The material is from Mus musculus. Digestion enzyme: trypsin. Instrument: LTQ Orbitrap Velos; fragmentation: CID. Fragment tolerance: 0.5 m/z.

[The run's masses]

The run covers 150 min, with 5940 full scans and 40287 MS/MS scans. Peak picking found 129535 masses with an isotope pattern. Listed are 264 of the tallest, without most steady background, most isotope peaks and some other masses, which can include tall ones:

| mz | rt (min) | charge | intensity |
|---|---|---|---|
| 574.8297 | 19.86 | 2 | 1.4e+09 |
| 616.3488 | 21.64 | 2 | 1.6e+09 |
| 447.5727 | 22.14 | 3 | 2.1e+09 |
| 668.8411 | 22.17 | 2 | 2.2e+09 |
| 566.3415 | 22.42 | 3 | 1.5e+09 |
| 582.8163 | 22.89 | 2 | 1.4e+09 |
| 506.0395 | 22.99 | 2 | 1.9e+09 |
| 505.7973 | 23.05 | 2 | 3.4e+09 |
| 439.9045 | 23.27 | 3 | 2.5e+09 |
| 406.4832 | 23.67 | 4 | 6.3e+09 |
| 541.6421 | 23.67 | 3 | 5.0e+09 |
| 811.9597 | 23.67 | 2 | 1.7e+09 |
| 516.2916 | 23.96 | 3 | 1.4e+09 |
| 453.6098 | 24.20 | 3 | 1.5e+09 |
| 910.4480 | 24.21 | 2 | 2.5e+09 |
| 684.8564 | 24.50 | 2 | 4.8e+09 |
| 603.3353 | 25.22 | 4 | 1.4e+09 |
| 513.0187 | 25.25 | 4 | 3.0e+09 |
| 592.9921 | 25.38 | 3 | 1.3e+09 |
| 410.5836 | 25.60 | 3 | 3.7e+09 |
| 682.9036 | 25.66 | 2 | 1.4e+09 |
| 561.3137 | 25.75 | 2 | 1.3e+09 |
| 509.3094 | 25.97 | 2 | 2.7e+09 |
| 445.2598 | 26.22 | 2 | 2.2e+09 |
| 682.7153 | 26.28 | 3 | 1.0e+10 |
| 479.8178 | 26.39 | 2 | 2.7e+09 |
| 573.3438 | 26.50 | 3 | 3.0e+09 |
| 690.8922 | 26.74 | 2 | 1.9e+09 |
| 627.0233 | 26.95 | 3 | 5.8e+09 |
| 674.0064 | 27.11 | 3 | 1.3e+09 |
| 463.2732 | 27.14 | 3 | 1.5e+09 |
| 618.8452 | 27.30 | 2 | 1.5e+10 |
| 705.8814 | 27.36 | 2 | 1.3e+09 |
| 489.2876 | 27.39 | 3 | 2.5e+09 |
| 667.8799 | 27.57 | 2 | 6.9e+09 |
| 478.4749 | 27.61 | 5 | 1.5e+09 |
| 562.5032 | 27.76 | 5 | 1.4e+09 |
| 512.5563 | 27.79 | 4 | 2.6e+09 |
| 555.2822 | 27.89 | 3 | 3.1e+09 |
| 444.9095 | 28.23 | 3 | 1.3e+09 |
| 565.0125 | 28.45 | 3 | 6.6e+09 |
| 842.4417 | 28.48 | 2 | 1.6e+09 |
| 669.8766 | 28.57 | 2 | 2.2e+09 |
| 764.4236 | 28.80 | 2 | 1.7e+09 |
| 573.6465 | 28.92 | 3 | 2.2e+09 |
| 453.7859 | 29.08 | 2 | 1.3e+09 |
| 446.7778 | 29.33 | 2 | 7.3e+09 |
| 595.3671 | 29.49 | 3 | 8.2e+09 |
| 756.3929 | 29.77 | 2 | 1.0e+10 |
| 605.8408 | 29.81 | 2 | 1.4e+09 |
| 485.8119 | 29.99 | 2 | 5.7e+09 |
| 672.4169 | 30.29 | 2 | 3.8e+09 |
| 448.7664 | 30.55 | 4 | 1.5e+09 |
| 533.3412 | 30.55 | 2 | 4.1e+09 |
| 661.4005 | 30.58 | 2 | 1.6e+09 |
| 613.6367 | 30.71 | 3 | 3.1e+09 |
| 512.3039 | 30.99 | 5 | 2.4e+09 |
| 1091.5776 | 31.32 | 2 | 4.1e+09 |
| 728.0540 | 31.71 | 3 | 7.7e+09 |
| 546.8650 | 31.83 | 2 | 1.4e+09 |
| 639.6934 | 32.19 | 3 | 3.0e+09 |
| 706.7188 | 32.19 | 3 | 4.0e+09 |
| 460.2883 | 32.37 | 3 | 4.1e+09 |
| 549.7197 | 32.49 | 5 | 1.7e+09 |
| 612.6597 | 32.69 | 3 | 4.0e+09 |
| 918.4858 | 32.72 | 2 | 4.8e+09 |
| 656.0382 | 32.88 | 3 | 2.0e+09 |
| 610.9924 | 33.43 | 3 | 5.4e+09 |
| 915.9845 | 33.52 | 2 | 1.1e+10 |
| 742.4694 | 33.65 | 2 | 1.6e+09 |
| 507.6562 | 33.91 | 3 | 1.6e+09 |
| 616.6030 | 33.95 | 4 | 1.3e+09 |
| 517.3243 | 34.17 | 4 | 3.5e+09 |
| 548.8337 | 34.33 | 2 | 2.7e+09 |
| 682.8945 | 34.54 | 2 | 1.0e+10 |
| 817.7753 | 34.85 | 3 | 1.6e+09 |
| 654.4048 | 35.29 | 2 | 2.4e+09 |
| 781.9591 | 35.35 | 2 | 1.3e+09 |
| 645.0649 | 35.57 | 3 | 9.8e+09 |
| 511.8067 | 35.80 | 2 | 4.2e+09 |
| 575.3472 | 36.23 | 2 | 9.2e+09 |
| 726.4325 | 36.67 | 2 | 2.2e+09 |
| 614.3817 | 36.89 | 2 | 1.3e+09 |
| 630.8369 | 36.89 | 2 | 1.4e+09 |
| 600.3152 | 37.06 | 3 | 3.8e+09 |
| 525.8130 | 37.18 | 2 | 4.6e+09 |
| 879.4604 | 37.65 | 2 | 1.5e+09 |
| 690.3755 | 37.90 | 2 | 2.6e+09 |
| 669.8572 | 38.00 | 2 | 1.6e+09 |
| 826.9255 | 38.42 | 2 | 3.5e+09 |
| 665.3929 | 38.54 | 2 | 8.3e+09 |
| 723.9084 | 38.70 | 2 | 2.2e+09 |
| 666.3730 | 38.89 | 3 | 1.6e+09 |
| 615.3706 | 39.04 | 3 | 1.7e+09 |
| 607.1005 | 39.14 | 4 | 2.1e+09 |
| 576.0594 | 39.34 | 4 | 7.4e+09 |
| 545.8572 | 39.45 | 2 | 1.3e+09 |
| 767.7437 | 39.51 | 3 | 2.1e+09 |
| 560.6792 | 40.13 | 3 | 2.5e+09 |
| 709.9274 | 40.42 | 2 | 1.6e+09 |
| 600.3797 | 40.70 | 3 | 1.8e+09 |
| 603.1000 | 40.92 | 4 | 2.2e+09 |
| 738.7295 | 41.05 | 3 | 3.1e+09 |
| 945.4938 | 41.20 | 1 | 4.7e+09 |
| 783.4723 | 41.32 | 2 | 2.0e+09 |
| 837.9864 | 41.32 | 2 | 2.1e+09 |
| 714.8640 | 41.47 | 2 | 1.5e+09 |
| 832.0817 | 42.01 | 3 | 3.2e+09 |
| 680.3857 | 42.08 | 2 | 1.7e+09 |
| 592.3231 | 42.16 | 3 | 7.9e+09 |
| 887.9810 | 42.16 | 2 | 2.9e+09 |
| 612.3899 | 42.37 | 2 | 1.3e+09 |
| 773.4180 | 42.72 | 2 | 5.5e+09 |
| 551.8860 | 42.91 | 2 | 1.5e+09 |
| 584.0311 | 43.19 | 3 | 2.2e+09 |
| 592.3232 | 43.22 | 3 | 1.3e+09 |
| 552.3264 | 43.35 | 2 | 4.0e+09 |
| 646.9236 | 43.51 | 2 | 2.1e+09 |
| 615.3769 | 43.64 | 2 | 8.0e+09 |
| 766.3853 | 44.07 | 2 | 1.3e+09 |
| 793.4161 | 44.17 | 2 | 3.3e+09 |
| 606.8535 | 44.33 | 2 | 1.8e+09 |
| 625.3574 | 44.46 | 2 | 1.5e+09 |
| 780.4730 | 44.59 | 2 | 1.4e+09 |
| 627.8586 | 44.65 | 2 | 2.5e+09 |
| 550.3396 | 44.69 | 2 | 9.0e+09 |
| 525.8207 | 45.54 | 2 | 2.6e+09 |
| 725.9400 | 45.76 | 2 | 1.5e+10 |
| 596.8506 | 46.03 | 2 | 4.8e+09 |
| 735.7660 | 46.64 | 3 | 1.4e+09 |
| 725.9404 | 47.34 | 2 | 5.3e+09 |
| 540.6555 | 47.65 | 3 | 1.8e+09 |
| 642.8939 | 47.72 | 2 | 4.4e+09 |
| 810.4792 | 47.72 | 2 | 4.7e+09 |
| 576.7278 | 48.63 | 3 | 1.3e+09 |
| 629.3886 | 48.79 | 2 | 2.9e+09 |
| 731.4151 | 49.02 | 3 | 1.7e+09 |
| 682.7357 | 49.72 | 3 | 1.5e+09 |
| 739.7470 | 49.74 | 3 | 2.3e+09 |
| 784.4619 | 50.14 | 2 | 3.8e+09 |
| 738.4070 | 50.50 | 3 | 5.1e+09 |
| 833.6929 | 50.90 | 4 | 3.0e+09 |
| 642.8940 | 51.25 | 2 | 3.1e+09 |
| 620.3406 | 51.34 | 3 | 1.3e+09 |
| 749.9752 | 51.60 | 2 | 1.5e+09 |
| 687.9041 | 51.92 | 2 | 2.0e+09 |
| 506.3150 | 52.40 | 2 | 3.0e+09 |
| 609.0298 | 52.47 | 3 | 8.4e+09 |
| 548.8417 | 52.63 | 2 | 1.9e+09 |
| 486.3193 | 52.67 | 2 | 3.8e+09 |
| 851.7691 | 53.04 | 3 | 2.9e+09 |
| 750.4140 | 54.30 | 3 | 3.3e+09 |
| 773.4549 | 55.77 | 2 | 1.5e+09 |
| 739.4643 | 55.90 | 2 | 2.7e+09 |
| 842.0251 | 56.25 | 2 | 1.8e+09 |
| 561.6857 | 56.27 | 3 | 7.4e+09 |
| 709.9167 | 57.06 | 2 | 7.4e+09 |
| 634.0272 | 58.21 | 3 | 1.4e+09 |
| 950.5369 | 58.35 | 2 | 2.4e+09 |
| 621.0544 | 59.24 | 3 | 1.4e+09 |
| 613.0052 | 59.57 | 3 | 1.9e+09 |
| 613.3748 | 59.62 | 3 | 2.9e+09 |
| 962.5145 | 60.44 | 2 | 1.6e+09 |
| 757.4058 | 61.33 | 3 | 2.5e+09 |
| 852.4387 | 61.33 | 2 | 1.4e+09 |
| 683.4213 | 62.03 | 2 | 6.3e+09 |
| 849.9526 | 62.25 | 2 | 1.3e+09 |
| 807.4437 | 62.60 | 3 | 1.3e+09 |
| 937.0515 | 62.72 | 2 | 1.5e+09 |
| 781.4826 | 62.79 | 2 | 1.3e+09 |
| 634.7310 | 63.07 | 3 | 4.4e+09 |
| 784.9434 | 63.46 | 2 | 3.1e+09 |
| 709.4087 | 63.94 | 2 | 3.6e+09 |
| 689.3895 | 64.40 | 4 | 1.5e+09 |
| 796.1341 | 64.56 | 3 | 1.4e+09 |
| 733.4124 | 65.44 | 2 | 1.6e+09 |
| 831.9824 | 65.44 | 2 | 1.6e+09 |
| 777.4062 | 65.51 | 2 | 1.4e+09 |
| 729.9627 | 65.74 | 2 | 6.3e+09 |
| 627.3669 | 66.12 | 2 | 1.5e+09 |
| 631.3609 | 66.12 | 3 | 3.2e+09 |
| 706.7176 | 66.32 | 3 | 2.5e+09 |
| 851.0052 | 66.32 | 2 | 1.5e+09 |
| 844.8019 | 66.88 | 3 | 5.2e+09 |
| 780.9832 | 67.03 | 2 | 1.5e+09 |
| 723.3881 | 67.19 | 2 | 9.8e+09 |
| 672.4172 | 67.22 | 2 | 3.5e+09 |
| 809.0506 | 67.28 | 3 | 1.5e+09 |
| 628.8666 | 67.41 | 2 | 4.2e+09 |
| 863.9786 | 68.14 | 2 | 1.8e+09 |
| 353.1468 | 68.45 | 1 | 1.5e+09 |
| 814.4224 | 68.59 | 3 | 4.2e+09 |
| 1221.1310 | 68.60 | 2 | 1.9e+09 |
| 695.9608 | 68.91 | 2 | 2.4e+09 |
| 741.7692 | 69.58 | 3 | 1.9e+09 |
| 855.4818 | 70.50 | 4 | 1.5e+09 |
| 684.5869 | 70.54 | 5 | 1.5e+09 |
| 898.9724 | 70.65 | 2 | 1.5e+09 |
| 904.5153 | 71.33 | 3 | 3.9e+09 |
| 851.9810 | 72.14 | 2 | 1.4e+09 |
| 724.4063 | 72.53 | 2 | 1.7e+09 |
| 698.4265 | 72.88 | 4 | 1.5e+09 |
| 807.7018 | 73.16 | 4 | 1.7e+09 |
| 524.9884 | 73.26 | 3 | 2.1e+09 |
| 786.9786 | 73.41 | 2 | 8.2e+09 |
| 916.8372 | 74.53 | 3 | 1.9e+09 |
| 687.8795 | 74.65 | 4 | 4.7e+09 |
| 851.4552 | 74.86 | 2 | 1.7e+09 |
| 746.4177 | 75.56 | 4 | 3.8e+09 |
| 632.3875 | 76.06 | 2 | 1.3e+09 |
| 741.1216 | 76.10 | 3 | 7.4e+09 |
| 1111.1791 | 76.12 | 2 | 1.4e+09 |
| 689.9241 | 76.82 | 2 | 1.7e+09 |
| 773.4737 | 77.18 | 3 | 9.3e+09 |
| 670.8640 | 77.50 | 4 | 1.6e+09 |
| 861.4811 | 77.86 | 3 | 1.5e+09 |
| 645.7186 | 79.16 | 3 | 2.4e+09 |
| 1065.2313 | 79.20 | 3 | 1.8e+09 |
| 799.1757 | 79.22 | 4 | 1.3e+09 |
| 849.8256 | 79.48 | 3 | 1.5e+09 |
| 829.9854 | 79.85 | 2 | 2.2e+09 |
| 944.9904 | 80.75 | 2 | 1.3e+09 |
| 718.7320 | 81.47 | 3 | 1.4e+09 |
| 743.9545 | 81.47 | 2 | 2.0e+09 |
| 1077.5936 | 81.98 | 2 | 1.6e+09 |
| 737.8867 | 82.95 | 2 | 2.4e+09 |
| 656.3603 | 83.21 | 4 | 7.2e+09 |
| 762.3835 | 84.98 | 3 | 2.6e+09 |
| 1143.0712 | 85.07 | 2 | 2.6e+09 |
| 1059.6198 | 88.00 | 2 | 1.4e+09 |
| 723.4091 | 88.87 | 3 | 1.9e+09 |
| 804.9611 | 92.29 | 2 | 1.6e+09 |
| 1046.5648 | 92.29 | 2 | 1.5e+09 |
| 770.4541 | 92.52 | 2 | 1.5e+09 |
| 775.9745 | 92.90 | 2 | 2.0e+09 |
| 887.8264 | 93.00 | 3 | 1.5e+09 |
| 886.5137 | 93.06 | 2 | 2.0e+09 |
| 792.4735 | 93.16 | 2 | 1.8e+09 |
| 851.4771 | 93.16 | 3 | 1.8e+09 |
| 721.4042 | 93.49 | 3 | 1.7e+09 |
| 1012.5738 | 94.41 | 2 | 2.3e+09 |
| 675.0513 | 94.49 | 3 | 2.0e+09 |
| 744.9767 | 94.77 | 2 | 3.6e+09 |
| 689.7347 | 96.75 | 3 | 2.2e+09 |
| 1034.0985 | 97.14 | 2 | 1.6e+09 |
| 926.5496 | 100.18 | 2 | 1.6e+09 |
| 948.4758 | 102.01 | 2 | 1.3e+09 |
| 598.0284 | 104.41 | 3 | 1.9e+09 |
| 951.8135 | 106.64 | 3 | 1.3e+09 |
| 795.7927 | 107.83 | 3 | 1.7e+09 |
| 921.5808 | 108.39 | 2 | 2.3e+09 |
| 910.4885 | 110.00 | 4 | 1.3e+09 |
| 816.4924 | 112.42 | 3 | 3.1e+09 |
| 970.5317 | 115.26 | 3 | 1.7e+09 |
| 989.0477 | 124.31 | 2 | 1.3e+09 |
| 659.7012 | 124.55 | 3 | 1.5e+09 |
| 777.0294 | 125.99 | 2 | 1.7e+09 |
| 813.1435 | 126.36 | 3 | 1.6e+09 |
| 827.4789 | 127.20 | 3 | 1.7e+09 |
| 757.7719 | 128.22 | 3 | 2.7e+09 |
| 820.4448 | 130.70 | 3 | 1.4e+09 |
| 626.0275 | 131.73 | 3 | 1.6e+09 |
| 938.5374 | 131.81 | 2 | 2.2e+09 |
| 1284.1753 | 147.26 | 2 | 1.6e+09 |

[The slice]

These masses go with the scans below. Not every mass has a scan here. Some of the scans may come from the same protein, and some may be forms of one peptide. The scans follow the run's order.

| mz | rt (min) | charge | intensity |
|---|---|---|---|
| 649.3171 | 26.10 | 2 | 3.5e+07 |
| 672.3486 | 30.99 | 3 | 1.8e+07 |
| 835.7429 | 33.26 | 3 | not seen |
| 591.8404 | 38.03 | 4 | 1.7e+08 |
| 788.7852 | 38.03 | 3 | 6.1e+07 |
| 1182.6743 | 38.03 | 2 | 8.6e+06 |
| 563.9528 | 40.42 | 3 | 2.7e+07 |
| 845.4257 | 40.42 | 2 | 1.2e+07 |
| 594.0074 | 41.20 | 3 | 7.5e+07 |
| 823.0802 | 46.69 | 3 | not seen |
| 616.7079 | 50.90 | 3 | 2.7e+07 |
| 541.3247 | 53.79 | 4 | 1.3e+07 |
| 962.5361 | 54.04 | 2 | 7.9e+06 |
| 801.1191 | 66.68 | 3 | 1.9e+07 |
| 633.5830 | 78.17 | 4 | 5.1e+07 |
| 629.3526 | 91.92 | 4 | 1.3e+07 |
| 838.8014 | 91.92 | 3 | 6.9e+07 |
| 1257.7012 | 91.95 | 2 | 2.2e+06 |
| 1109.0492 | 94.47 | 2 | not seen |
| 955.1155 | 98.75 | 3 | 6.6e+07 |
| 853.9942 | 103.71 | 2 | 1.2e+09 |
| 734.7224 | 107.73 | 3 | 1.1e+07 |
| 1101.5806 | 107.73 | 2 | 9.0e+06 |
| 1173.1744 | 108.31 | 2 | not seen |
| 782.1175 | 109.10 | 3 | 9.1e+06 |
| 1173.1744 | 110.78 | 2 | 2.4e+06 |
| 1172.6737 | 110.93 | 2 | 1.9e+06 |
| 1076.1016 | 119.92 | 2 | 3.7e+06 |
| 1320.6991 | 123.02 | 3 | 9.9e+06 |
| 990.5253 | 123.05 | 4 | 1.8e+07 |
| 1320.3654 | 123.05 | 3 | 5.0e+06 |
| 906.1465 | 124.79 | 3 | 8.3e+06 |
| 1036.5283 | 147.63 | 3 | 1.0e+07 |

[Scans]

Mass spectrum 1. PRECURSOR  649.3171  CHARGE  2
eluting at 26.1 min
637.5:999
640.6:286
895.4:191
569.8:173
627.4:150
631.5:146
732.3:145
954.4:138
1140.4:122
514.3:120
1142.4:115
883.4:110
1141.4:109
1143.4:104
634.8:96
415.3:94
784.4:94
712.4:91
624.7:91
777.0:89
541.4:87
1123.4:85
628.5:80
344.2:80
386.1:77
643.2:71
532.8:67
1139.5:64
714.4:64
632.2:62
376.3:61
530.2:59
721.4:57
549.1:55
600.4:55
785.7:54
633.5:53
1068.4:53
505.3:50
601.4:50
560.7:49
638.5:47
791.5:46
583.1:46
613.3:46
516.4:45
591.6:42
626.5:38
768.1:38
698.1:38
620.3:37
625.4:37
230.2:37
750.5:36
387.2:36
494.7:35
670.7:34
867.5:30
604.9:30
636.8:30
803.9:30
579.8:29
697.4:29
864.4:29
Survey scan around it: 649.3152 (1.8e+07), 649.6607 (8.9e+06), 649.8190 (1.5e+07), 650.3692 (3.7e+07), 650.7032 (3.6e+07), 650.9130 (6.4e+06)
Hits:
#1 [TMT6plex]-NAVSMYC[Nethylmaleimide]R (prob. 0.99)
Annotated peaks: {"697.4": "y4", "784.4": "y5", "883.4": "y6", "954.4": "y7", "344.2": "b1", "415.3": "b2", "514.3": "b3", "601.4": "b4", "732.3": "b5", "895.4": "b6", "1123.4": "b7", "386.1": "y2-NH3", "714.4": "b5-H2O", "867.5": "a6", "640.6": "parent-H2O^2"}

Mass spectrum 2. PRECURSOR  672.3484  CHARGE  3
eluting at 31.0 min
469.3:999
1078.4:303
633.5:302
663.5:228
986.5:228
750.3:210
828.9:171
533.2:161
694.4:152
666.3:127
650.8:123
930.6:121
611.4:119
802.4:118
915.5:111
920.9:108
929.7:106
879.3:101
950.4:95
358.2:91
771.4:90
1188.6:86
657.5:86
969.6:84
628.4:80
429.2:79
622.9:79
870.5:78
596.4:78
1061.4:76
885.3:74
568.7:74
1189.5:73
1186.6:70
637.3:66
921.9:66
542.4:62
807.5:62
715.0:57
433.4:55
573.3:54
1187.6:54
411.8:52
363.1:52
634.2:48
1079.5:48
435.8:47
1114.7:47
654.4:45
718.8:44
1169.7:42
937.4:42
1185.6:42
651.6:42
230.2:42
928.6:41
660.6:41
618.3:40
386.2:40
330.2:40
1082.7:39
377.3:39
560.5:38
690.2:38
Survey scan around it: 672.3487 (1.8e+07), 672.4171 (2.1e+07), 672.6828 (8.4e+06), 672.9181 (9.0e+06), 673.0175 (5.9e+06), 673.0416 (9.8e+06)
Hits:
#1 [TMT6plex]-RELPPDQAEYC[Nethylmaleimide]IAR (prob. 0.99)
Annotated peaks: {"750.3": "y5", "879.3": "y6", "950.4": "y7", "1078.4": "y8", "694.4": "y11^2", "386.2": "b1", "628.4": "b3", "363.1": "b4^2", "411.8": "b5^2", "937.4": "b6", "469.3": "b6^2", "533.2": "b7^2", "633.5": "b9^2", "715.0": "b10^2", "828.9": "b11^2", "885.3": "b12^2", "920.9": "b13^2", "1061.4": "y8-NH3", "611.4": "b3-NH3", "358.2": "a1", "666.3": "parent-H2O^3", "1079.5": "y8 isotope"}

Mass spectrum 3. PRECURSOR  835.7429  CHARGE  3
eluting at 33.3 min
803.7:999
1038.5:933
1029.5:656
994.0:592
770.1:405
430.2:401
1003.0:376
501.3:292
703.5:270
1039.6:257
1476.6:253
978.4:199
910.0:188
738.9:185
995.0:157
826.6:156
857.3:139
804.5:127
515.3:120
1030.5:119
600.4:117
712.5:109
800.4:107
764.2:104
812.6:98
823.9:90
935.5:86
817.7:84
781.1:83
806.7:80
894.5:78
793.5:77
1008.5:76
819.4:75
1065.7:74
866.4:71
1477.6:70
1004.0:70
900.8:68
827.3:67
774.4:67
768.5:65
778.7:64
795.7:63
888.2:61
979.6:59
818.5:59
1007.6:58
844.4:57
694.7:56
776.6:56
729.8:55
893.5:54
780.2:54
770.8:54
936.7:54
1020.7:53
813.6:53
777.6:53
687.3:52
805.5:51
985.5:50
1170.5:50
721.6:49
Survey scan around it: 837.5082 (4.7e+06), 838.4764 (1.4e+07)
Hits:
#1 [TMT6plex]-VFSGEDNPSQDAPSASSVAPASR (prob. 0.90)
Annotated peaks: {"430.2": "y4", "501.3": "y5", "600.4": "y6", "687.3": "y7", "774.4": "y8", "1029.5": "y11", "515.3": "y11^2", "764.2": "y16^2", "978.4": "b7", "703.5": "b11^2", "1476.6": "b12", "738.9": "b12^2", "866.4": "b15^2", "910.0": "b16^2", "1003.0": "b18^2", "1038.5": "b19^2", "729.8": "b12-H2O^2", "857.3": "b15-H2O^2", "994.0": "b18-H2O^2", "979.6": "b7 isotope", "1030.5": "y11 isotope", "1477.6": "b12 isotope"}

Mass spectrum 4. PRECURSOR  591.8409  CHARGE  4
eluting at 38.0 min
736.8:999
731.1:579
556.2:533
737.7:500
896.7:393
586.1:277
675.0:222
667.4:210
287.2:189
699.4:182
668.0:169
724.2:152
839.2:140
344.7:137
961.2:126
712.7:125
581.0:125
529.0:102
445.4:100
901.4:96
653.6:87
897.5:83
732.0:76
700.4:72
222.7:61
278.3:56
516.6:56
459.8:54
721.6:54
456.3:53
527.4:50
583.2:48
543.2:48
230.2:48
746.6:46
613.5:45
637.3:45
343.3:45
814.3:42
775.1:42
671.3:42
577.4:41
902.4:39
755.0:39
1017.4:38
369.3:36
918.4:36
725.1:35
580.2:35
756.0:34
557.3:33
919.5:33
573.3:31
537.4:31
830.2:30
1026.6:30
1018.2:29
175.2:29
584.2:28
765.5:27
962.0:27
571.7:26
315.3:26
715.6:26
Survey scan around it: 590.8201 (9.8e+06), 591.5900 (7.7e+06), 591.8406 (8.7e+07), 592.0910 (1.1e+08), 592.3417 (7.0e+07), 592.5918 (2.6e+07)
Hits:
#1 [TMT6plex]-ILAGDK[TMT6plex]NYITEDELRR (prob. 0.99)
Annotated peaks: {"175.2": "y1", "573.3": "y4", "287.2": "y4^2", "918.4": "y7", "556.2": "y11^3", "675.0": "y15^3", "343.3": "b1", "456.3": "b2", "527.4": "b3", "699.4": "b5", "529.0": "b6^2", "586.1": "b7^2", "667.4": "b8^2", "724.2": "b9^2", "839.2": "b11^2", "896.7": "b12^2", "961.2": "b13^2", "731.1": "b15^3", "901.4": "y7-NH3", "315.3": "a1", "344.7": "y8^3 or y5^2", "700.4": "b5 isotope", "902.4": "y7-NH3 isotope"}

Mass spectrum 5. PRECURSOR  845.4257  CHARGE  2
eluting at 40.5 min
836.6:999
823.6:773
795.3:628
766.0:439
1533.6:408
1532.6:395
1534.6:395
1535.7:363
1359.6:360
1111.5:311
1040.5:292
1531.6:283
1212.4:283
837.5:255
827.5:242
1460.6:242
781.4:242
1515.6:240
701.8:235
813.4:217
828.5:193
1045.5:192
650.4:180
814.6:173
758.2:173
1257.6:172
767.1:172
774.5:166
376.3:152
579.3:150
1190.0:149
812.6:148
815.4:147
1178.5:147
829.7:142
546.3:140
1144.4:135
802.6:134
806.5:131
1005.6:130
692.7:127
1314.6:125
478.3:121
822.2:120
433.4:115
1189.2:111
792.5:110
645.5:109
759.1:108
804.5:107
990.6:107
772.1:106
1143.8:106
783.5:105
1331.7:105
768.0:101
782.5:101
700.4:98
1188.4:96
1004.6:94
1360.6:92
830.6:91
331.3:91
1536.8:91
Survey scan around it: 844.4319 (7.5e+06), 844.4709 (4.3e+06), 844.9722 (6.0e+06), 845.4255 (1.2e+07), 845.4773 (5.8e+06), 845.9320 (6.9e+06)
Hits:
#1 [TMT6plex]-TFTAWC[Nethylmaleimide]NSHLR (prob. 0.99)
Annotated peaks: {"1040.5": "y7", "1111.5": "y8", "1212.4": "y9", "1359.6": "y10", "331.3": "b1", "478.3": "b2", "579.3": "b3", "650.4": "b4", "1178.5": "b7", "1515.6": "b10", "836.6": "parent-H2O^2", "1360.6": "y10 isotope"}

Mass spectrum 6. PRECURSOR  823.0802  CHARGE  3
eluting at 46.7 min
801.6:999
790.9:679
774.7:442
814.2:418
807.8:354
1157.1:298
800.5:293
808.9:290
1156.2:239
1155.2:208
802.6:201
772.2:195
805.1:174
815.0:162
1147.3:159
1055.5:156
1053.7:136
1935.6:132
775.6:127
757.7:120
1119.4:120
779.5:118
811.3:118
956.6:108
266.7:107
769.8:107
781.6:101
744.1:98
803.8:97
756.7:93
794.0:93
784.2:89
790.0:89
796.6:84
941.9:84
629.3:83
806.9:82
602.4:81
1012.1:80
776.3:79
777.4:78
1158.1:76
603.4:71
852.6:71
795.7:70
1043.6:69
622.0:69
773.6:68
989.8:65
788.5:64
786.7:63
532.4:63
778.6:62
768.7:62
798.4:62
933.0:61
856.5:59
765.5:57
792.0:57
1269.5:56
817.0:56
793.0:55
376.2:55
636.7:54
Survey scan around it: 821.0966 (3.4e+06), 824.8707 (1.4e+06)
Hits:
#1 [TMT6plex]-QSLAQQAC[Nethylmaleimide]SSMAEMDK[TMT6plex]R (prob. 0.90)
Annotated peaks: {"532.4": "y2", "266.7": "y2^2", "756.7": "y10^2", "1012.1": "y15^2", "1055.5": "y16^2", "629.3": "b4", "757.7": "b5", "956.6": "b7", "636.7": "b9^2", "1147.3": "b16^2", "772.2": "b12-H2O^2"}

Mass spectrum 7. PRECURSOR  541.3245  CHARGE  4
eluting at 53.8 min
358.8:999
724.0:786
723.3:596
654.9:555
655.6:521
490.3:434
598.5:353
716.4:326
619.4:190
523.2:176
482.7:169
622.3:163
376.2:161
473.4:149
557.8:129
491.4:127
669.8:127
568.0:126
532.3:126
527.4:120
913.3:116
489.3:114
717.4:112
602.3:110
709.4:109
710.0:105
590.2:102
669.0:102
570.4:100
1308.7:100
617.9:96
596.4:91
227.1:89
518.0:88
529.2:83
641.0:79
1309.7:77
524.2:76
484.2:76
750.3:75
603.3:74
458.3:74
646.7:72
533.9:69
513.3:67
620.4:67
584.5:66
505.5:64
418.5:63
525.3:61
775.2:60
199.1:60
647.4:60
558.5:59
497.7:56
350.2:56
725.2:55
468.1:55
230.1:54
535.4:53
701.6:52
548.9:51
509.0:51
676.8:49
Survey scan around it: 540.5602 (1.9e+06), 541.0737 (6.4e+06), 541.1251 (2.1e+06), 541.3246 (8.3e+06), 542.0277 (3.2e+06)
Hits:
#1 [TMT6plex]-NRLPVLSWIHPENK[TMT6plex] at M+1 (prob. 0.99)
Annotated peaks: {"376.2": "y1", "490.3": "y2", "619.4": "y3", "716.4": "y4", "358.8": "y4^2", "676.8": "y9^2", "775.2": "y11^2", "505.5": "b7^2", "598.5": "b8^2", "1308.7": "b9", "654.9": "b9^2", "723.3": "b10^2", "482.7": "b10^3", "473.4": "y2-NH3", "602.3": "y3-NH3", "568.0": "y7-H2O^2", "596.4": "b3-NH3 or b13^3", "491.4": "y2 isotope", "717.4": "y4 isotope", "1309.7": "b9 isotope"}

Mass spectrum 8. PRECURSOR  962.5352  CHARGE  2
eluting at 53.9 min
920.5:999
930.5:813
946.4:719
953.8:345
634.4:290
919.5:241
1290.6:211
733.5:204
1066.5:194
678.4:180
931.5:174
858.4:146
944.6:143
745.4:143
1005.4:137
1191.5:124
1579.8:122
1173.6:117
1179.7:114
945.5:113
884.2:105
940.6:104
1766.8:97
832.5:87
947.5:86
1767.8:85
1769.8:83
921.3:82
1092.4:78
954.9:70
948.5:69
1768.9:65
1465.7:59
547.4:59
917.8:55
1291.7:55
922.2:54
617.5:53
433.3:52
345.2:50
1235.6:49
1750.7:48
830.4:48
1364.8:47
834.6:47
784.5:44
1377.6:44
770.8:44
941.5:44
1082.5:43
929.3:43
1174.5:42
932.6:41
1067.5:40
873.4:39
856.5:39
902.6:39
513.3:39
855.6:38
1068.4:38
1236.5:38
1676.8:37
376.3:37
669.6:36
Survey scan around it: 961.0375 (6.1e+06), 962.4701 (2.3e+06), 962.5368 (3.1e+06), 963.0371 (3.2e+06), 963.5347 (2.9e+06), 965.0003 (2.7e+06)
Hits:
#1 [TMT6plex]-DNTGQIFSVVSNGK[TMT6plex] (prob. 0.99)
Annotated peaks: {"376.3": "y1", "433.3": "y2", "547.4": "y3", "634.4": "y4", "733.5": "y5", "832.5": "y6", "919.5": "y7", "1066.5": "y8", "1179.7": "y9", "1364.8": "y11", "1465.7": "y12", "1579.8": "y13", "345.2": "b1", "745.4": "b5", "858.4": "b6", "1005.4": "b7", "1092.4": "b8", "1191.5": "b9", "1290.6": "b10", "1377.6": "b11", "902.6": "y7-NH3", "1173.6": "b9-H2O", "830.4": "a6", "953.8": "parent-H2O^2", "1067.5": "y8 isotope", "1291.7": "b10 isotope"}

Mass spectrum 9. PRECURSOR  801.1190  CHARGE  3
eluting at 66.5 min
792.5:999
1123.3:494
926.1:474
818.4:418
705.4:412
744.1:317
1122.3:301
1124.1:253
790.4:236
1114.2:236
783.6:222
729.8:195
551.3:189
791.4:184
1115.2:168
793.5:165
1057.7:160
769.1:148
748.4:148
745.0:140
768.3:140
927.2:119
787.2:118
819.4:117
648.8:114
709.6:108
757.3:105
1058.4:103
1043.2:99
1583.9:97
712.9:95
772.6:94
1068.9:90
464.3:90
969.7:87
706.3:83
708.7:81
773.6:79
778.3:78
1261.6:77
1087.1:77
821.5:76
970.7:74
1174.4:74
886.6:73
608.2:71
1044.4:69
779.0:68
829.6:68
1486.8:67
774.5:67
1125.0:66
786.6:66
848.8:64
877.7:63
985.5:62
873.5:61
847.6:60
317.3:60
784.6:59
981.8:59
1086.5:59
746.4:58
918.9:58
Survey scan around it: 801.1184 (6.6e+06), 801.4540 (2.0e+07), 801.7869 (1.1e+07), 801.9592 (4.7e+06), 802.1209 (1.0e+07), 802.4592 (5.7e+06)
Hits:
#1 [TMT6plex]-SFSPGLPPQSC[Nethylmaleimide]SLTLK[TMT6plex]R (prob. 0.99)
Annotated peaks: {"746.4": "y4", "1261.6": "y8", "1486.8": "y10", "744.1": "y10^2", "1583.9": "y11", "792.5": "y11^2", "877.7": "y13^2", "926.1": "y14^2", "969.7": "y15^2", "1043.2": "y16^2", "317.3": "b1", "464.3": "b2", "551.3": "b3", "705.4": "b5", "818.4": "b6", "1114.2": "b16^2", "783.6": "y11-H2O^2", "790.4": "a6", "706.3": "b5 isotope", "819.4": "b6 isotope"}

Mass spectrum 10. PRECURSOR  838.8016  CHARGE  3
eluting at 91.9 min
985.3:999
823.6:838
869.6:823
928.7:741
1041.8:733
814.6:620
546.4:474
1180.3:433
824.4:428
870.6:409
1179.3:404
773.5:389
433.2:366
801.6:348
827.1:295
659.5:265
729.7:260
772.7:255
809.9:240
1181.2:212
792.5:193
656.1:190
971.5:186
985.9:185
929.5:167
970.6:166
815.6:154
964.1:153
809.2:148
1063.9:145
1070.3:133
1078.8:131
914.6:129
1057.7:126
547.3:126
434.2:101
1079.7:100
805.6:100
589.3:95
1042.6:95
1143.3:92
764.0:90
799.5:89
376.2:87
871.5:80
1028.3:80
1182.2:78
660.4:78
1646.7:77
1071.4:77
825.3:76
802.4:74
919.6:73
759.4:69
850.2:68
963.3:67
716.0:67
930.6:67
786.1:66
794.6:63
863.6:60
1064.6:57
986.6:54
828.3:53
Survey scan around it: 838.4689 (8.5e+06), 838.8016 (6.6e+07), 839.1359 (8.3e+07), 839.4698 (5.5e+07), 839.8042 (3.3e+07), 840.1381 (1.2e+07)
Hits:
#1 [TMT6plex]-QTEQSIASRIQRLLQDNQR at M+1 (prob. 0.98)
Annotated peaks: {"773.5": "y6", "1042.6": "y8", "764.0": "y12^2", "799.5": "y13^2", "1028.3": "y17^2", "1078.8": "y18^2", "814.6": "b12^2", "970.6": "b7-NH3", "1057.7": "b8-NH3", "805.6": "b12-H2O^2"}

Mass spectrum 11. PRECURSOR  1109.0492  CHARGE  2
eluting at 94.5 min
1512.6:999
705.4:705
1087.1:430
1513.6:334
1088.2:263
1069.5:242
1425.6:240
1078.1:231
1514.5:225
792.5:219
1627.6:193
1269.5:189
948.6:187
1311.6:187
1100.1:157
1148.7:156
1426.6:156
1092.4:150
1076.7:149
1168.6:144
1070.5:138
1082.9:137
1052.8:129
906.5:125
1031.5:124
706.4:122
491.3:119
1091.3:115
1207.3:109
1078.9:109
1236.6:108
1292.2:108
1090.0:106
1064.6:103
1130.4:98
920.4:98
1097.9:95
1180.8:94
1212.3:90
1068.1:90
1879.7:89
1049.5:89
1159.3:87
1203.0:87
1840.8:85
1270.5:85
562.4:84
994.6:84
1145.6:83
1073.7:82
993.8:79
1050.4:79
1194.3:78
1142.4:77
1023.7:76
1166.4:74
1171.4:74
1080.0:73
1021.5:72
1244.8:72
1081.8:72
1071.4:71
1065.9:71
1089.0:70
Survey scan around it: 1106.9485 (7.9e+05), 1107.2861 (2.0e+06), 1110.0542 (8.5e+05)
Hits:
#1 [TMT6plex]-FNVDGWTVYNPVEEYR (prob. 0.99)
Annotated peaks: {"792.5": "y6", "906.5": "y7", "1069.5": "y8", "1168.6": "y9", "1269.5": "y10", "1512.6": "y12", "1627.6": "y13", "1840.8": "y15", "491.3": "b2", "705.4": "b4", "948.6": "b6", "1049.5": "b7", "1148.7": "b8", "1311.6": "b9", "1425.6": "b10", "1879.7": "b14", "1031.5": "b7-H2O", "562.4": "a3", "920.4": "a6", "1021.5": "a7", "1100.1": "parent-H2O^2", "706.4": "b4 isotope", "1070.5": "y8 isotope", "1270.5": "y10 isotope", "1426.6": "b10 isotope", "1513.6": "y12 isotope"}

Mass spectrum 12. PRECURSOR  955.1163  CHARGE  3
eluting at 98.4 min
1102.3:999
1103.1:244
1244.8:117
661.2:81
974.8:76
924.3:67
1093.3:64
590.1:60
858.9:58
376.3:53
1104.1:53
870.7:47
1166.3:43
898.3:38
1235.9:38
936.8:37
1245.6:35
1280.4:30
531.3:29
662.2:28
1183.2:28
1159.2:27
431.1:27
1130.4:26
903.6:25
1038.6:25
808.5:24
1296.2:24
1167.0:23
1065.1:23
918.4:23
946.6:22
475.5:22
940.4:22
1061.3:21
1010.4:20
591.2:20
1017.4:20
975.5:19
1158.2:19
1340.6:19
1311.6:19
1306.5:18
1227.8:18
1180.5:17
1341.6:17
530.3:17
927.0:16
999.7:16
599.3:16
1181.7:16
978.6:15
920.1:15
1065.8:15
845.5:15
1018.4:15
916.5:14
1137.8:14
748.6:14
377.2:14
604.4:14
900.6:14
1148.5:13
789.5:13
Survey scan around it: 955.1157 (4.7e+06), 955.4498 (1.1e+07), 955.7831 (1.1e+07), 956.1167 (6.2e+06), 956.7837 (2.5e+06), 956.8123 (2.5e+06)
Hits:
#1 [Acetyl]-MMC[Nethylmaleimide]GAPSATMPATAETQEVADQVK[TMT6plex] (prob. 0.99)
Annotated peaks: {"376.3": "y1", "475.5": "y2", "974.8": "y16^2", "1102.3": "y19^2", "1166.3": "y21^2", "1280.4": "y22^2", "590.1": "b4", "661.2": "b5", "1244.8": "b23^2", "898.3": "b8-H2O", "1130.4": "b10-H2O", "377.2": "y1 isotope", "591.2": "b4 isotope", "662.2": "b5 isotope"}

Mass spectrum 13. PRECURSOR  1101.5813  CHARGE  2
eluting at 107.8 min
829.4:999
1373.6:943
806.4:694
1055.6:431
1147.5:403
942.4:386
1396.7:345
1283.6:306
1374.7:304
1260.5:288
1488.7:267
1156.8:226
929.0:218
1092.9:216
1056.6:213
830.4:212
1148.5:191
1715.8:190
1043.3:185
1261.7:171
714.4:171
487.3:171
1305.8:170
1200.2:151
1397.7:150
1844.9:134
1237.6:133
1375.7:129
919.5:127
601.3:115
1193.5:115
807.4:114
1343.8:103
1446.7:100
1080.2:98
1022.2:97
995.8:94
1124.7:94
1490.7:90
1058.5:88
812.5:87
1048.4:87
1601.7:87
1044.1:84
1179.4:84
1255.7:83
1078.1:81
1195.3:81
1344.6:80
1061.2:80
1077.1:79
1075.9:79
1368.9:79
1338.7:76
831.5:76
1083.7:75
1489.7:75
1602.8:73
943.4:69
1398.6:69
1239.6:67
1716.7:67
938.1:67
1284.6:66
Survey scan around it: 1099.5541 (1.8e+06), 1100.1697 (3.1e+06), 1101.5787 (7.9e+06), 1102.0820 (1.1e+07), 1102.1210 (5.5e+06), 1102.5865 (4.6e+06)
Hits:
#1 [TMT6plex]-QENLDLIC[Nethylmaleimide]IPTSFQAR (prob. 0.99)
Annotated peaks: {"806.4": "y7", "919.5": "y8", "1147.5": "y9", "1260.5": "y10", "1373.6": "y11", "1488.7": "y12", "1601.7": "y13", "1715.8": "y14", "1844.9": "y15", "487.3": "b2", "601.3": "b3", "714.4": "b4", "829.4": "b5", "942.4": "b6", "1055.6": "b7", "1283.6": "b8", "1396.7": "b9", "812.5": "b5-NH3", "1092.9": "parent-H2O^2", "807.4": "y7 isotope", "830.4": "b5 isotope", "943.4": "b6 isotope", "1056.6": "b7 isotope", "1148.5": "y9 isotope", "1284.6": "b8 isotope", "1374.7": "y11 isotope", "1397.7": "b9 isotope", "1489.7": "y12 isotope", "1602.8": "y13 isotope", "1716.7": "y14 isotope"}

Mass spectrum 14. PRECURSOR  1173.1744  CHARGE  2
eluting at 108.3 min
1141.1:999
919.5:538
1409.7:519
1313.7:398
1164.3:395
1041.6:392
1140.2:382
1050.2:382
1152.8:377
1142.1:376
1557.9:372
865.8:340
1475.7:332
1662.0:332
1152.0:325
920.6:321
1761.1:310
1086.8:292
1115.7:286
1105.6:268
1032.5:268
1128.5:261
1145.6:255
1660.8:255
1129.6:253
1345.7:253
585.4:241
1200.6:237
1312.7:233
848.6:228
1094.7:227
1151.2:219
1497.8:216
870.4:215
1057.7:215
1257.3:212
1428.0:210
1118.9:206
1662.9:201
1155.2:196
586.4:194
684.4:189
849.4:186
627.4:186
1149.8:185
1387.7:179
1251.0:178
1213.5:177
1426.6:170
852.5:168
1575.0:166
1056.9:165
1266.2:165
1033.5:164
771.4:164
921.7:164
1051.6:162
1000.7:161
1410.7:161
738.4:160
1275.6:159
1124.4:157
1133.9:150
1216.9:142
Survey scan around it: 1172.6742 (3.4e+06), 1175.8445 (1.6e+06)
Hits:
#1 [TMT6plex]-QQVVSVEEALLATGQWK[TMT6plex] at M+1 (prob. 0.98)
Annotated peaks: {"919.5": "y6", "1032.5": "y7", "1145.6": "y8", "1345.7": "y10", "1660.8": "y13", "585.4": "b3", "684.4": "b4", "771.4": "b5", "870.4": "b6", "1128.5": "b8", "1312.7": "b10", "852.5": "b6-H2O", "920.6": "y6 isotope", "1033.5": "y7 isotope"}

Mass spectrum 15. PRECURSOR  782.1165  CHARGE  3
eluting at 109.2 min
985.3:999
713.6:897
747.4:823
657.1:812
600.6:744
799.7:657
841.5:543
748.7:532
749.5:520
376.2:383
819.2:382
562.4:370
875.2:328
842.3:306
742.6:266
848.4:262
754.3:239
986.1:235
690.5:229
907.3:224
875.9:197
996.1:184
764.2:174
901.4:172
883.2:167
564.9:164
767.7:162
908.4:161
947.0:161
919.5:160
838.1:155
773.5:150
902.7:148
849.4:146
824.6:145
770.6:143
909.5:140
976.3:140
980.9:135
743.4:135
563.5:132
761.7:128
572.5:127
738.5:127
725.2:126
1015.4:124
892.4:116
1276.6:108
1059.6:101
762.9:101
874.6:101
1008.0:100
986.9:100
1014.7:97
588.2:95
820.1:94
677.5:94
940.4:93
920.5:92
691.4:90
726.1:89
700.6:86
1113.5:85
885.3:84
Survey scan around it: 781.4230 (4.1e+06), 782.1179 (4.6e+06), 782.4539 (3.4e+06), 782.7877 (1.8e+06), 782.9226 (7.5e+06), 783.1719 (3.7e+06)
Hits:
#1 [TMT6plex]-QQVVSVEEALLATGQWK[TMT6plex] (prob. 0.90)
Annotated peaks: {"376.2": "y1", "562.4": "y2", "690.5": "y3", "747.4": "y4", "848.4": "y5", "919.5": "y6", "600.6": "b9^2", "657.1": "b10^2", "713.6": "b11^2", "799.7": "b13^2", "892.4": "b15^2", "985.3": "b16^2", "901.4": "y6-H2O", "819.2": "b14-H2O^2", "883.2": "b15-H2O^2", "563.5": "y2 isotope", "691.4": "y3 isotope", "849.4": "y5 isotope", "920.5": "y6 isotope"}

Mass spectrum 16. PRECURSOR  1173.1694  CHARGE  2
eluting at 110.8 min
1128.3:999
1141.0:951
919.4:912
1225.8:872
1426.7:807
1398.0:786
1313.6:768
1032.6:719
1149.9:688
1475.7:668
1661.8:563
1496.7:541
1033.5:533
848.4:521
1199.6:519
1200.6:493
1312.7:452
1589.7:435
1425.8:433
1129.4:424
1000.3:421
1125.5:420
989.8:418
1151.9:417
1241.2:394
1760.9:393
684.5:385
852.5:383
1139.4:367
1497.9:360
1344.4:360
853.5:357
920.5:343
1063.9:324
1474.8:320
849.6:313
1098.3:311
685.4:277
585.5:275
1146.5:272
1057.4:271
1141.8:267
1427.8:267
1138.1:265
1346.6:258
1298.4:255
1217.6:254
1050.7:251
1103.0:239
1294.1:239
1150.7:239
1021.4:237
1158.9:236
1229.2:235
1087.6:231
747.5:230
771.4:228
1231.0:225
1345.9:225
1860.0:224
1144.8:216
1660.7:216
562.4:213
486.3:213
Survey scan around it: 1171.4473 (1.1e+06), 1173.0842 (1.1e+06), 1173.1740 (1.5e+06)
Hits:
#1 [TMT6plex]-QQVVSVEEALLATGQ[Deamidated]WK[TMT6plex] (prob. 0.35)
#2 [TMT6plex]-QQVVSVEEALLATGQWK[TMT6plex] at M+1 (prob. 0.15)
#3 none of these (prob. 0.50)
Annotated peaks for the leading candidate: {"562.4": "y2", "920.5": "y6", "1033.5": "y7", "1217.6": "y9", "1346.6": "y10", "1475.7": "y11", "1661.8": "y13", "1760.9": "y14", "1860.0": "y15", "486.3": "b2", "585.5": "b3", "684.5": "b4", "771.4": "b5", "1199.6": "b9", "1312.7": "b10", "1425.8": "b11", "1496.7": "b12", "852.5": "b6-H2O", "1200.6": "b9 isotope", "1497.9": "b12 isotope"}

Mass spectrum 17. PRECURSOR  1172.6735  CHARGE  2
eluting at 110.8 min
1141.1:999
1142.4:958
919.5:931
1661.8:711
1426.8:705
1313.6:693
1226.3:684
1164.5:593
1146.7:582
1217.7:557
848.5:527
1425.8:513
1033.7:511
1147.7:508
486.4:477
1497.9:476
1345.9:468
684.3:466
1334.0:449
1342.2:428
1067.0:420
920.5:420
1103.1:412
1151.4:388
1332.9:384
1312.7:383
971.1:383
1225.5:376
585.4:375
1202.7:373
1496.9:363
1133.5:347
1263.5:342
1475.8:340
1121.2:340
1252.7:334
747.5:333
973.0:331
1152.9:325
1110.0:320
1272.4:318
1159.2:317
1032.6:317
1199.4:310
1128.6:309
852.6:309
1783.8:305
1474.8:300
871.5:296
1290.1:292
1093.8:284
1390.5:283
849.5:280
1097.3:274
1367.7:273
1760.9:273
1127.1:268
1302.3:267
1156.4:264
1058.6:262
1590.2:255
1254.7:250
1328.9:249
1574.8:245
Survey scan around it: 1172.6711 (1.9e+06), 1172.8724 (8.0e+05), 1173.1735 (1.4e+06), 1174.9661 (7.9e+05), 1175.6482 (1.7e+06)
Same neutral mass as scan 15, in a different charge state, but 2 min later. Shared peaks include that scan's y4, y5 and y6.
Hits:
#1 [TMT6plex]-QQVVSVEEALLATGQWK[TMT6plex] (prob. 0.99)
Annotated peaks: {"747.5": "y4", "848.5": "y5", "919.5": "y6", "1032.6": "y7", "1345.9": "y10", "1474.8": "y11", "486.4": "b2", "585.4": "b3", "684.3": "b4", "1128.6": "b8", "1312.7": "b10", "1425.8": "b11", "1496.9": "b12", "871.5": "y14-H2O^2", "852.6": "b6-H2O", "849.5": "y5 isotope", "920.5": "y6 isotope", "1475.8": "y11 isotope"}

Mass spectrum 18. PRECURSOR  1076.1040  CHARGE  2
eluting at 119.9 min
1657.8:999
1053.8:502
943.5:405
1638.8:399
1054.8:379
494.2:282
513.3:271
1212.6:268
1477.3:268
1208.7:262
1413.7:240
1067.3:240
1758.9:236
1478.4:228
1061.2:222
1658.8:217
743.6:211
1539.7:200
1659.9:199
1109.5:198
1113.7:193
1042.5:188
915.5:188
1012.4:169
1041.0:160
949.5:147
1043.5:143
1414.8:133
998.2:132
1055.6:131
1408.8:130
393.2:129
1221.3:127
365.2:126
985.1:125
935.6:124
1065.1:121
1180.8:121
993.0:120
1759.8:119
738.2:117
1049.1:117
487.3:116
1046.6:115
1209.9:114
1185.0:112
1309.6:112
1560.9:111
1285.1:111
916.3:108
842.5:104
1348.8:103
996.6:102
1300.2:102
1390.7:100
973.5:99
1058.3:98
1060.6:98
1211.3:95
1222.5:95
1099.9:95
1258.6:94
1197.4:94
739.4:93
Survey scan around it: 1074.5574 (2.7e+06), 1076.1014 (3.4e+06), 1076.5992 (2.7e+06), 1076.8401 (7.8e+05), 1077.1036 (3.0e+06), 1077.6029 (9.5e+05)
Hits:
#1 [TMT6plex]-YTPFSNGLVTVMVPQLR (prob. 0.99)
Annotated peaks: {"513.3": "y4", "842.5": "y7", "943.5": "y8", "1042.5": "y9", "1212.6": "y11", "1413.7": "y13", "1560.9": "y14", "1657.8": "y15", "1758.9": "y16", "393.2": "b1", "494.2": "b2", "738.2": "b4", "1109.5": "b8", "1208.7": "b9", "1309.6": "b10", "1408.8": "b11", "1539.7": "b12", "1638.8": "b13", "1390.7": "b11-H2O", "365.2": "a1", "1067.3": "parent-H2O^2", "1043.5": "y9 isotope", "1209.9": "b9 isotope", "1414.8": "y13 isotope", "1658.8": "y15 isotope", "1759.8": "y16 isotope"}

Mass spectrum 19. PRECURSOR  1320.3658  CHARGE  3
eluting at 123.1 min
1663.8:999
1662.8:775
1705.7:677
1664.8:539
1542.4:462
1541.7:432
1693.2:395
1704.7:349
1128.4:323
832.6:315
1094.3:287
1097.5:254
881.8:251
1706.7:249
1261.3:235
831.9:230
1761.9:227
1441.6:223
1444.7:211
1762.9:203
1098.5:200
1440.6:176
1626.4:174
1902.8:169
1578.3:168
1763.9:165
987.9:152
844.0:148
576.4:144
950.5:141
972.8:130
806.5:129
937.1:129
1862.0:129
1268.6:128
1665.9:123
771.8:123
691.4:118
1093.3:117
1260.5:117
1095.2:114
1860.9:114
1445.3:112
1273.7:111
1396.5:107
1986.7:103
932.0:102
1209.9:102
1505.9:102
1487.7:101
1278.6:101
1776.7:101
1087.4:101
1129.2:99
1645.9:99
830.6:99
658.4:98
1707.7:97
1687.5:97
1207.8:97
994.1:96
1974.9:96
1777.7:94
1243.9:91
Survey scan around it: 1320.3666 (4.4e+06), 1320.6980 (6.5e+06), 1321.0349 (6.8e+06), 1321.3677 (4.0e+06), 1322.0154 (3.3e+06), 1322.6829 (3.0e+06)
Hits:
#1 [TMT6plex]-INSNYEFC[Nethylmaleimide]DTYPAIIVVPTSVK[TMT6plex]DDDLSK[TMT6plex] (prob. 0.99)
Annotated peaks: {"576.4": "y3", "691.4": "y4", "806.5": "y5", "1278.6": "y7", "1662.8": "y11", "831.9": "y11^2", "1761.9": "y12", "1860.9": "y13", "987.9": "y14^2", "1128.4": "y17^2", "1209.9": "y18^2", "1260.5": "y19^2", "658.4": "b4", "950.5": "b6", "1097.5": "b7", "1440.6": "b9", "1541.7": "b10", "1704.7": "b11", "1645.9": "y11-NH3", "1687.5": "b11-NH3", "1098.5": "b7 isotope", "1762.9": "y12 isotope", "1862.0": "y13 isotope"}

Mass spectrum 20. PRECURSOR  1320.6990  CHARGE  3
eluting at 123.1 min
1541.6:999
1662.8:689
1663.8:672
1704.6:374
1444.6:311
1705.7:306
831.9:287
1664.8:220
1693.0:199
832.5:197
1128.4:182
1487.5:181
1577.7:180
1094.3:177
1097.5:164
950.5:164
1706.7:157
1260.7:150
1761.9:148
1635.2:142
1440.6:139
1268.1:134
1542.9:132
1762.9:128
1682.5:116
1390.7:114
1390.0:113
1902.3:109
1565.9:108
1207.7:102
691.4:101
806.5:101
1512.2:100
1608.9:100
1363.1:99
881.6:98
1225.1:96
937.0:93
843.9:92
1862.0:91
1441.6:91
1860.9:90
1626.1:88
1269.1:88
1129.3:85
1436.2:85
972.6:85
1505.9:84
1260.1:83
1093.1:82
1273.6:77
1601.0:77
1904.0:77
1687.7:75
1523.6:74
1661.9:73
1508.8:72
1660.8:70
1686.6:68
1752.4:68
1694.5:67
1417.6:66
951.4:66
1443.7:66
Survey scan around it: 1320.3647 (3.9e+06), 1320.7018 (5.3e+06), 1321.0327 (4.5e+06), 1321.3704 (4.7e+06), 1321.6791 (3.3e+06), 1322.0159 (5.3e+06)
Hits:
#1 [TMT6plex]-INSNYEFC[Nethylmaleimide]DTYPAIIVVPTSVK[TMT6plex]DDDLSK[TMT6plex] at M+1 (prob. 0.90)
Annotated peaks: {"691.4": "y4", "806.5": "y5", "1565.9": "y10", "1662.8": "y11", "831.9": "y11^2", "1761.9": "y12", "881.6": "y12^2", "1860.9": "y13", "1128.4": "y17^2", "1260.1": "y19^2", "950.5": "b6", "1097.5": "b7", "1440.6": "b9", "1541.6": "b10", "1704.6": "b11", "937.0": "b13^2", "1577.7": "b23^2", "1635.2": "b24^2", "1523.6": "b10-H2O", "1686.6": "b11-H2O", "951.4": "b6 isotope", "1441.6": "b9 isotope", "1663.8": "y11 isotope", "1705.7": "b11 isotope", "1762.9": "y12 isotope", "1862.0": "y13 isotope"}

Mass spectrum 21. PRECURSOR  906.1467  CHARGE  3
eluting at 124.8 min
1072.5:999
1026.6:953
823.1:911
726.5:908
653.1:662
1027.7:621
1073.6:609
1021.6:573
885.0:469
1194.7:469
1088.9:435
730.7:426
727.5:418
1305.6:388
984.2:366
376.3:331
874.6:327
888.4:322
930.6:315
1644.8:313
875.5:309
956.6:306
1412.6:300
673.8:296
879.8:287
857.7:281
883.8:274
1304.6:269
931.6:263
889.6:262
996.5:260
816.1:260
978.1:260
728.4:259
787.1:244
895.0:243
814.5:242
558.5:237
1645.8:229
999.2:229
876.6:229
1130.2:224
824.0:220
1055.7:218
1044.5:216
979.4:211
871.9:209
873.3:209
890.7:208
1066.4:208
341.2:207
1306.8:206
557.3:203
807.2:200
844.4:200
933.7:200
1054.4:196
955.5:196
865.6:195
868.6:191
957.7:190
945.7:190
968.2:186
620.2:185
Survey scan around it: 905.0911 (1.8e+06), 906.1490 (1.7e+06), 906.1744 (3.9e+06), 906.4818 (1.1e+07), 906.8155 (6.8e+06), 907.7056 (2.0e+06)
Hits:
#1 [TMT6plex]-DLVAQTSQPDQPNYGFPLDLLR (prob. 0.90)
Annotated peaks: {"726.5": "y6", "1304.6": "y11", "653.1": "y11^2", "1644.8": "y14", "823.1": "y14^2", "1130.2": "y20^2", "557.3": "b3", "1072.5": "b8", "1412.6": "b11", "996.5": "b16^2", "885.0": "b14-H2O^2", "930.6": "y16^2 or y8", "727.5": "y6 isotope", "1073.6": "b8 isotope", "1645.8": "y14 isotope"}

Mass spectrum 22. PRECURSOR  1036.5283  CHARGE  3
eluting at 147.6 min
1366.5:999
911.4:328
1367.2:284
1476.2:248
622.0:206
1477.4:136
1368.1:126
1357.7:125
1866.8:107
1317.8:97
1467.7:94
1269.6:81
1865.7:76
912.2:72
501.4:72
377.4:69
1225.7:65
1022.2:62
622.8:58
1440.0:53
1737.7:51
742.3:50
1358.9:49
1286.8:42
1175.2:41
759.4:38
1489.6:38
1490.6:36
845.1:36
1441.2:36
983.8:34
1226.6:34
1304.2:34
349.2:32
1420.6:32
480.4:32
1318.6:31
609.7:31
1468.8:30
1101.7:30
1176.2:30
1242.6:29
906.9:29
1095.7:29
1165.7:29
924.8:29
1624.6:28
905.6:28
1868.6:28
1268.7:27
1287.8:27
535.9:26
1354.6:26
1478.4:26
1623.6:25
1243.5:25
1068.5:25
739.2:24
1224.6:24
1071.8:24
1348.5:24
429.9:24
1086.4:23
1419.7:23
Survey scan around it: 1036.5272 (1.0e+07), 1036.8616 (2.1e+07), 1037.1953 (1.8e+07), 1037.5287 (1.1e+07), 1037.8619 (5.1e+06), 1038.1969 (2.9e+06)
Hits:
#1 [TMT6plex]-FPPGMFTC[Nethylmaleimide]LAGFIEPGETIEDAVRR (prob. 0.99)
Annotated peaks: {"501.4": "y4", "429.9": "y7^2", "480.4": "y8^2", "1242.6": "y11", "622.0": "y11^2", "845.1": "y15^2", "1101.7": "y19^2", "1175.2": "y20^2", "1269.6": "y22^2", "1317.8": "y23^2", "1366.5": "y24^2", "911.4": "y24^3", "377.4": "b1", "759.4": "b5", "1419.7": "b10", "1304.2": "b21^2", "1225.7": "y11-NH3", "1226.6": "y11-NH3 isotope", "1243.5": "y11 isotope"}

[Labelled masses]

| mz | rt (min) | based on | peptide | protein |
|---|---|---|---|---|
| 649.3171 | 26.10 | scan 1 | [TMT6plex]-NAVSMYC[Nethylmaleimide]R | Fam91a1 |
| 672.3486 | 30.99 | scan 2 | [TMT6plex]-RELPPDQAEYC[Nethylmaleimide]IAR | Actn1 (or a close relative) |
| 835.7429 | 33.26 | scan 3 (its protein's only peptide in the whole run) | [TMT6plex]-VFSGEDNPSQDAPSASSVAPASR | Slc29a3 (rests on one peptide) |
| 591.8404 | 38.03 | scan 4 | [TMT6plex]-ILAGDK[TMT6plex]NYITEDELRR | Actn1 |
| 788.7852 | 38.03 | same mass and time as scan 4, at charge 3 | [TMT6plex]-ILAGDK[TMT6plex]NYITEDELRR | Actn1 |
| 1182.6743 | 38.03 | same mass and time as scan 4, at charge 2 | [TMT6plex]-ILAGDK[TMT6plex]NYITEDELRR | Actn1 |
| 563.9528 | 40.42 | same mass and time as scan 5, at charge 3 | [TMT6plex]-TFTAWC[Nethylmaleimide]NSHLR | Actn1 (or a close relative) |
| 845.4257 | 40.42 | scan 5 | [TMT6plex]-TFTAWC[Nethylmaleimide]NSHLR | Actn1 (or a close relative) |
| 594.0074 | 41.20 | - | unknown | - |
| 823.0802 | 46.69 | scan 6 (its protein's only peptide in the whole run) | [TMT6plex]-QSLAQQAC[Nethylmaleimide]SSMAEMDK[TMT6plex]R | Lrsam1 (rests on one peptide) |
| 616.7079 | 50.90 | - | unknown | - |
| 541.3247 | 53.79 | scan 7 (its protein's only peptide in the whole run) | [TMT6plex]-NRLPVLSWIHPENK[TMT6plex] at M+1 | Mtm1 (rests on one peptide) |
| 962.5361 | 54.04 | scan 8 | [TMT6plex]-DNTGQIFSVVSNGK[TMT6plex] | Thbs1 |
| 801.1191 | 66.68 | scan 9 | [TMT6plex]-SFSPGLPPQSC[Nethylmaleimide]SLTLK[TMT6plex]R | Fitm2 |
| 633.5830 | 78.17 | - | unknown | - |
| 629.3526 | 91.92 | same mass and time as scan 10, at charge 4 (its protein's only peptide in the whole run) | [TMT6plex]-QTEQSIASRIQRLLQDNQR at M+1 | Lrsam1 (rests on one peptide) |
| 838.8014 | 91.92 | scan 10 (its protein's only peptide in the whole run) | [TMT6plex]-QTEQSIASRIQRLLQDNQR at M+1 | Lrsam1 (rests on one peptide) |
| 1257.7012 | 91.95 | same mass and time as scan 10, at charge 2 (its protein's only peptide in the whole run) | [TMT6plex]-QTEQSIASRIQRLLQDNQR at M+1 | Lrsam1 (rests on one peptide) |
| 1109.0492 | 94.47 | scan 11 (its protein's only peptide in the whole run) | [TMT6plex]-FNVDGWTVYNPVEEYR | Mtm1 (rests on one peptide) |
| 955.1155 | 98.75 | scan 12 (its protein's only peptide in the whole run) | [Acetyl]-MMC[Nethylmaleimide]GAPSATMPATAETQEVADQVK[TMT6plex] | Cstb (rests on one peptide) |
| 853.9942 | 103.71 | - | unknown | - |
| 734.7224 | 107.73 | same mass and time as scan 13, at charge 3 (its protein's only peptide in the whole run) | [TMT6plex]-QENLDLIC[Nethylmaleimide]IPTSFQAR | Rpia (rests on one peptide) |
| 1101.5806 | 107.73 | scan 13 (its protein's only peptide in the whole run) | [TMT6plex]-QENLDLIC[Nethylmaleimide]IPTSFQAR | Rpia (rests on one peptide) |
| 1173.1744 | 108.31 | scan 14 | [TMT6plex]-QQVVSVEEALLATGQWK[TMT6plex] at M+1 | Thbs1 |
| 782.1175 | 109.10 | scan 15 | [TMT6plex]-QQVVSVEEALLATGQWK[TMT6plex] | Thbs1 |
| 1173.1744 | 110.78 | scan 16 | [TMT6plex]-QQVVSVEEALLATGQ[Deamidated]WK[TMT6plex] (only a guess) | Thbs1, if the peptide is right |
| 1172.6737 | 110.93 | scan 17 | [TMT6plex]-QQVVSVEEALLATGQWK[TMT6plex] | Thbs1 |
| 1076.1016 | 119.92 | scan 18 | [TMT6plex]-YTPFSNGLVTVMVPQLR | Wdr59 |
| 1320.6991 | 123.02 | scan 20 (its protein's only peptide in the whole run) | [TMT6plex]-INSNYEFC[Nethylmaleimide]DTYPAIIVVPTSVK[TMT6plex]DDDLSK[TMT6plex] at M+1 | Mtmr1 (rests on one peptide) |
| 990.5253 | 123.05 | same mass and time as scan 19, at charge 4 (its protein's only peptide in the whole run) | [TMT6plex]-INSNYEFC[Nethylmaleimide]DTYPAIIVVPTSVK[TMT6plex]DDDLSK[TMT6plex] | Mtmr1 (rests on one peptide) |
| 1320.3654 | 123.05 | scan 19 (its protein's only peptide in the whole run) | [TMT6plex]-INSNYEFC[Nethylmaleimide]DTYPAIIVVPTSVK[TMT6plex]DDDLSK[TMT6plex] | Mtmr1 (rests on one peptide) |
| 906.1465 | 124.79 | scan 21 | [TMT6plex]-DLVAQTSQPDQPNYGFPLDLLR | Fam91a1 |
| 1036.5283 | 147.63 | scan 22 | [TMT6plex]-FPPGMFTC[Nethylmaleimide]LAGFIEPGETIEDAVRR | Nudt12 |

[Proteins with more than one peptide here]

- Scans 1 and 21: 2 peptides of Protein FAM91A1 (Fam91a1, Q3UVG3). These scans cover residues 284-291 and 457-478 of its 837 residues.
- Scans 2, 4 and 5: 3 peptides of Alpha-actinin-1 (Actn1, Q7TPR4). These scans cover residues 36-46 and 835-863 of its 892 residues. 2 of the peptides could also come from a close relative.
- Scans 6 and 10: 2 peptides of E3 ubiquitin-protein ligase LRSAM1 (Lrsam1, Q80ZI6). These scans cover residues 330-348 and 411-427 of its 727 residues.
- Scans 7 and 11: 2 peptides of Myotubularin (Mtm1, Q9Z2C5). These scans cover residues 159-174 and 223-236 of its 603 residues.
- Scans 8, 14, 15 and 17: 2 peptides of Thrombospondin-1 (Thbs1, P35441). These scans cover residues 111-124 and 138-154 of its 1170 residues. Scan 16 may belong here too.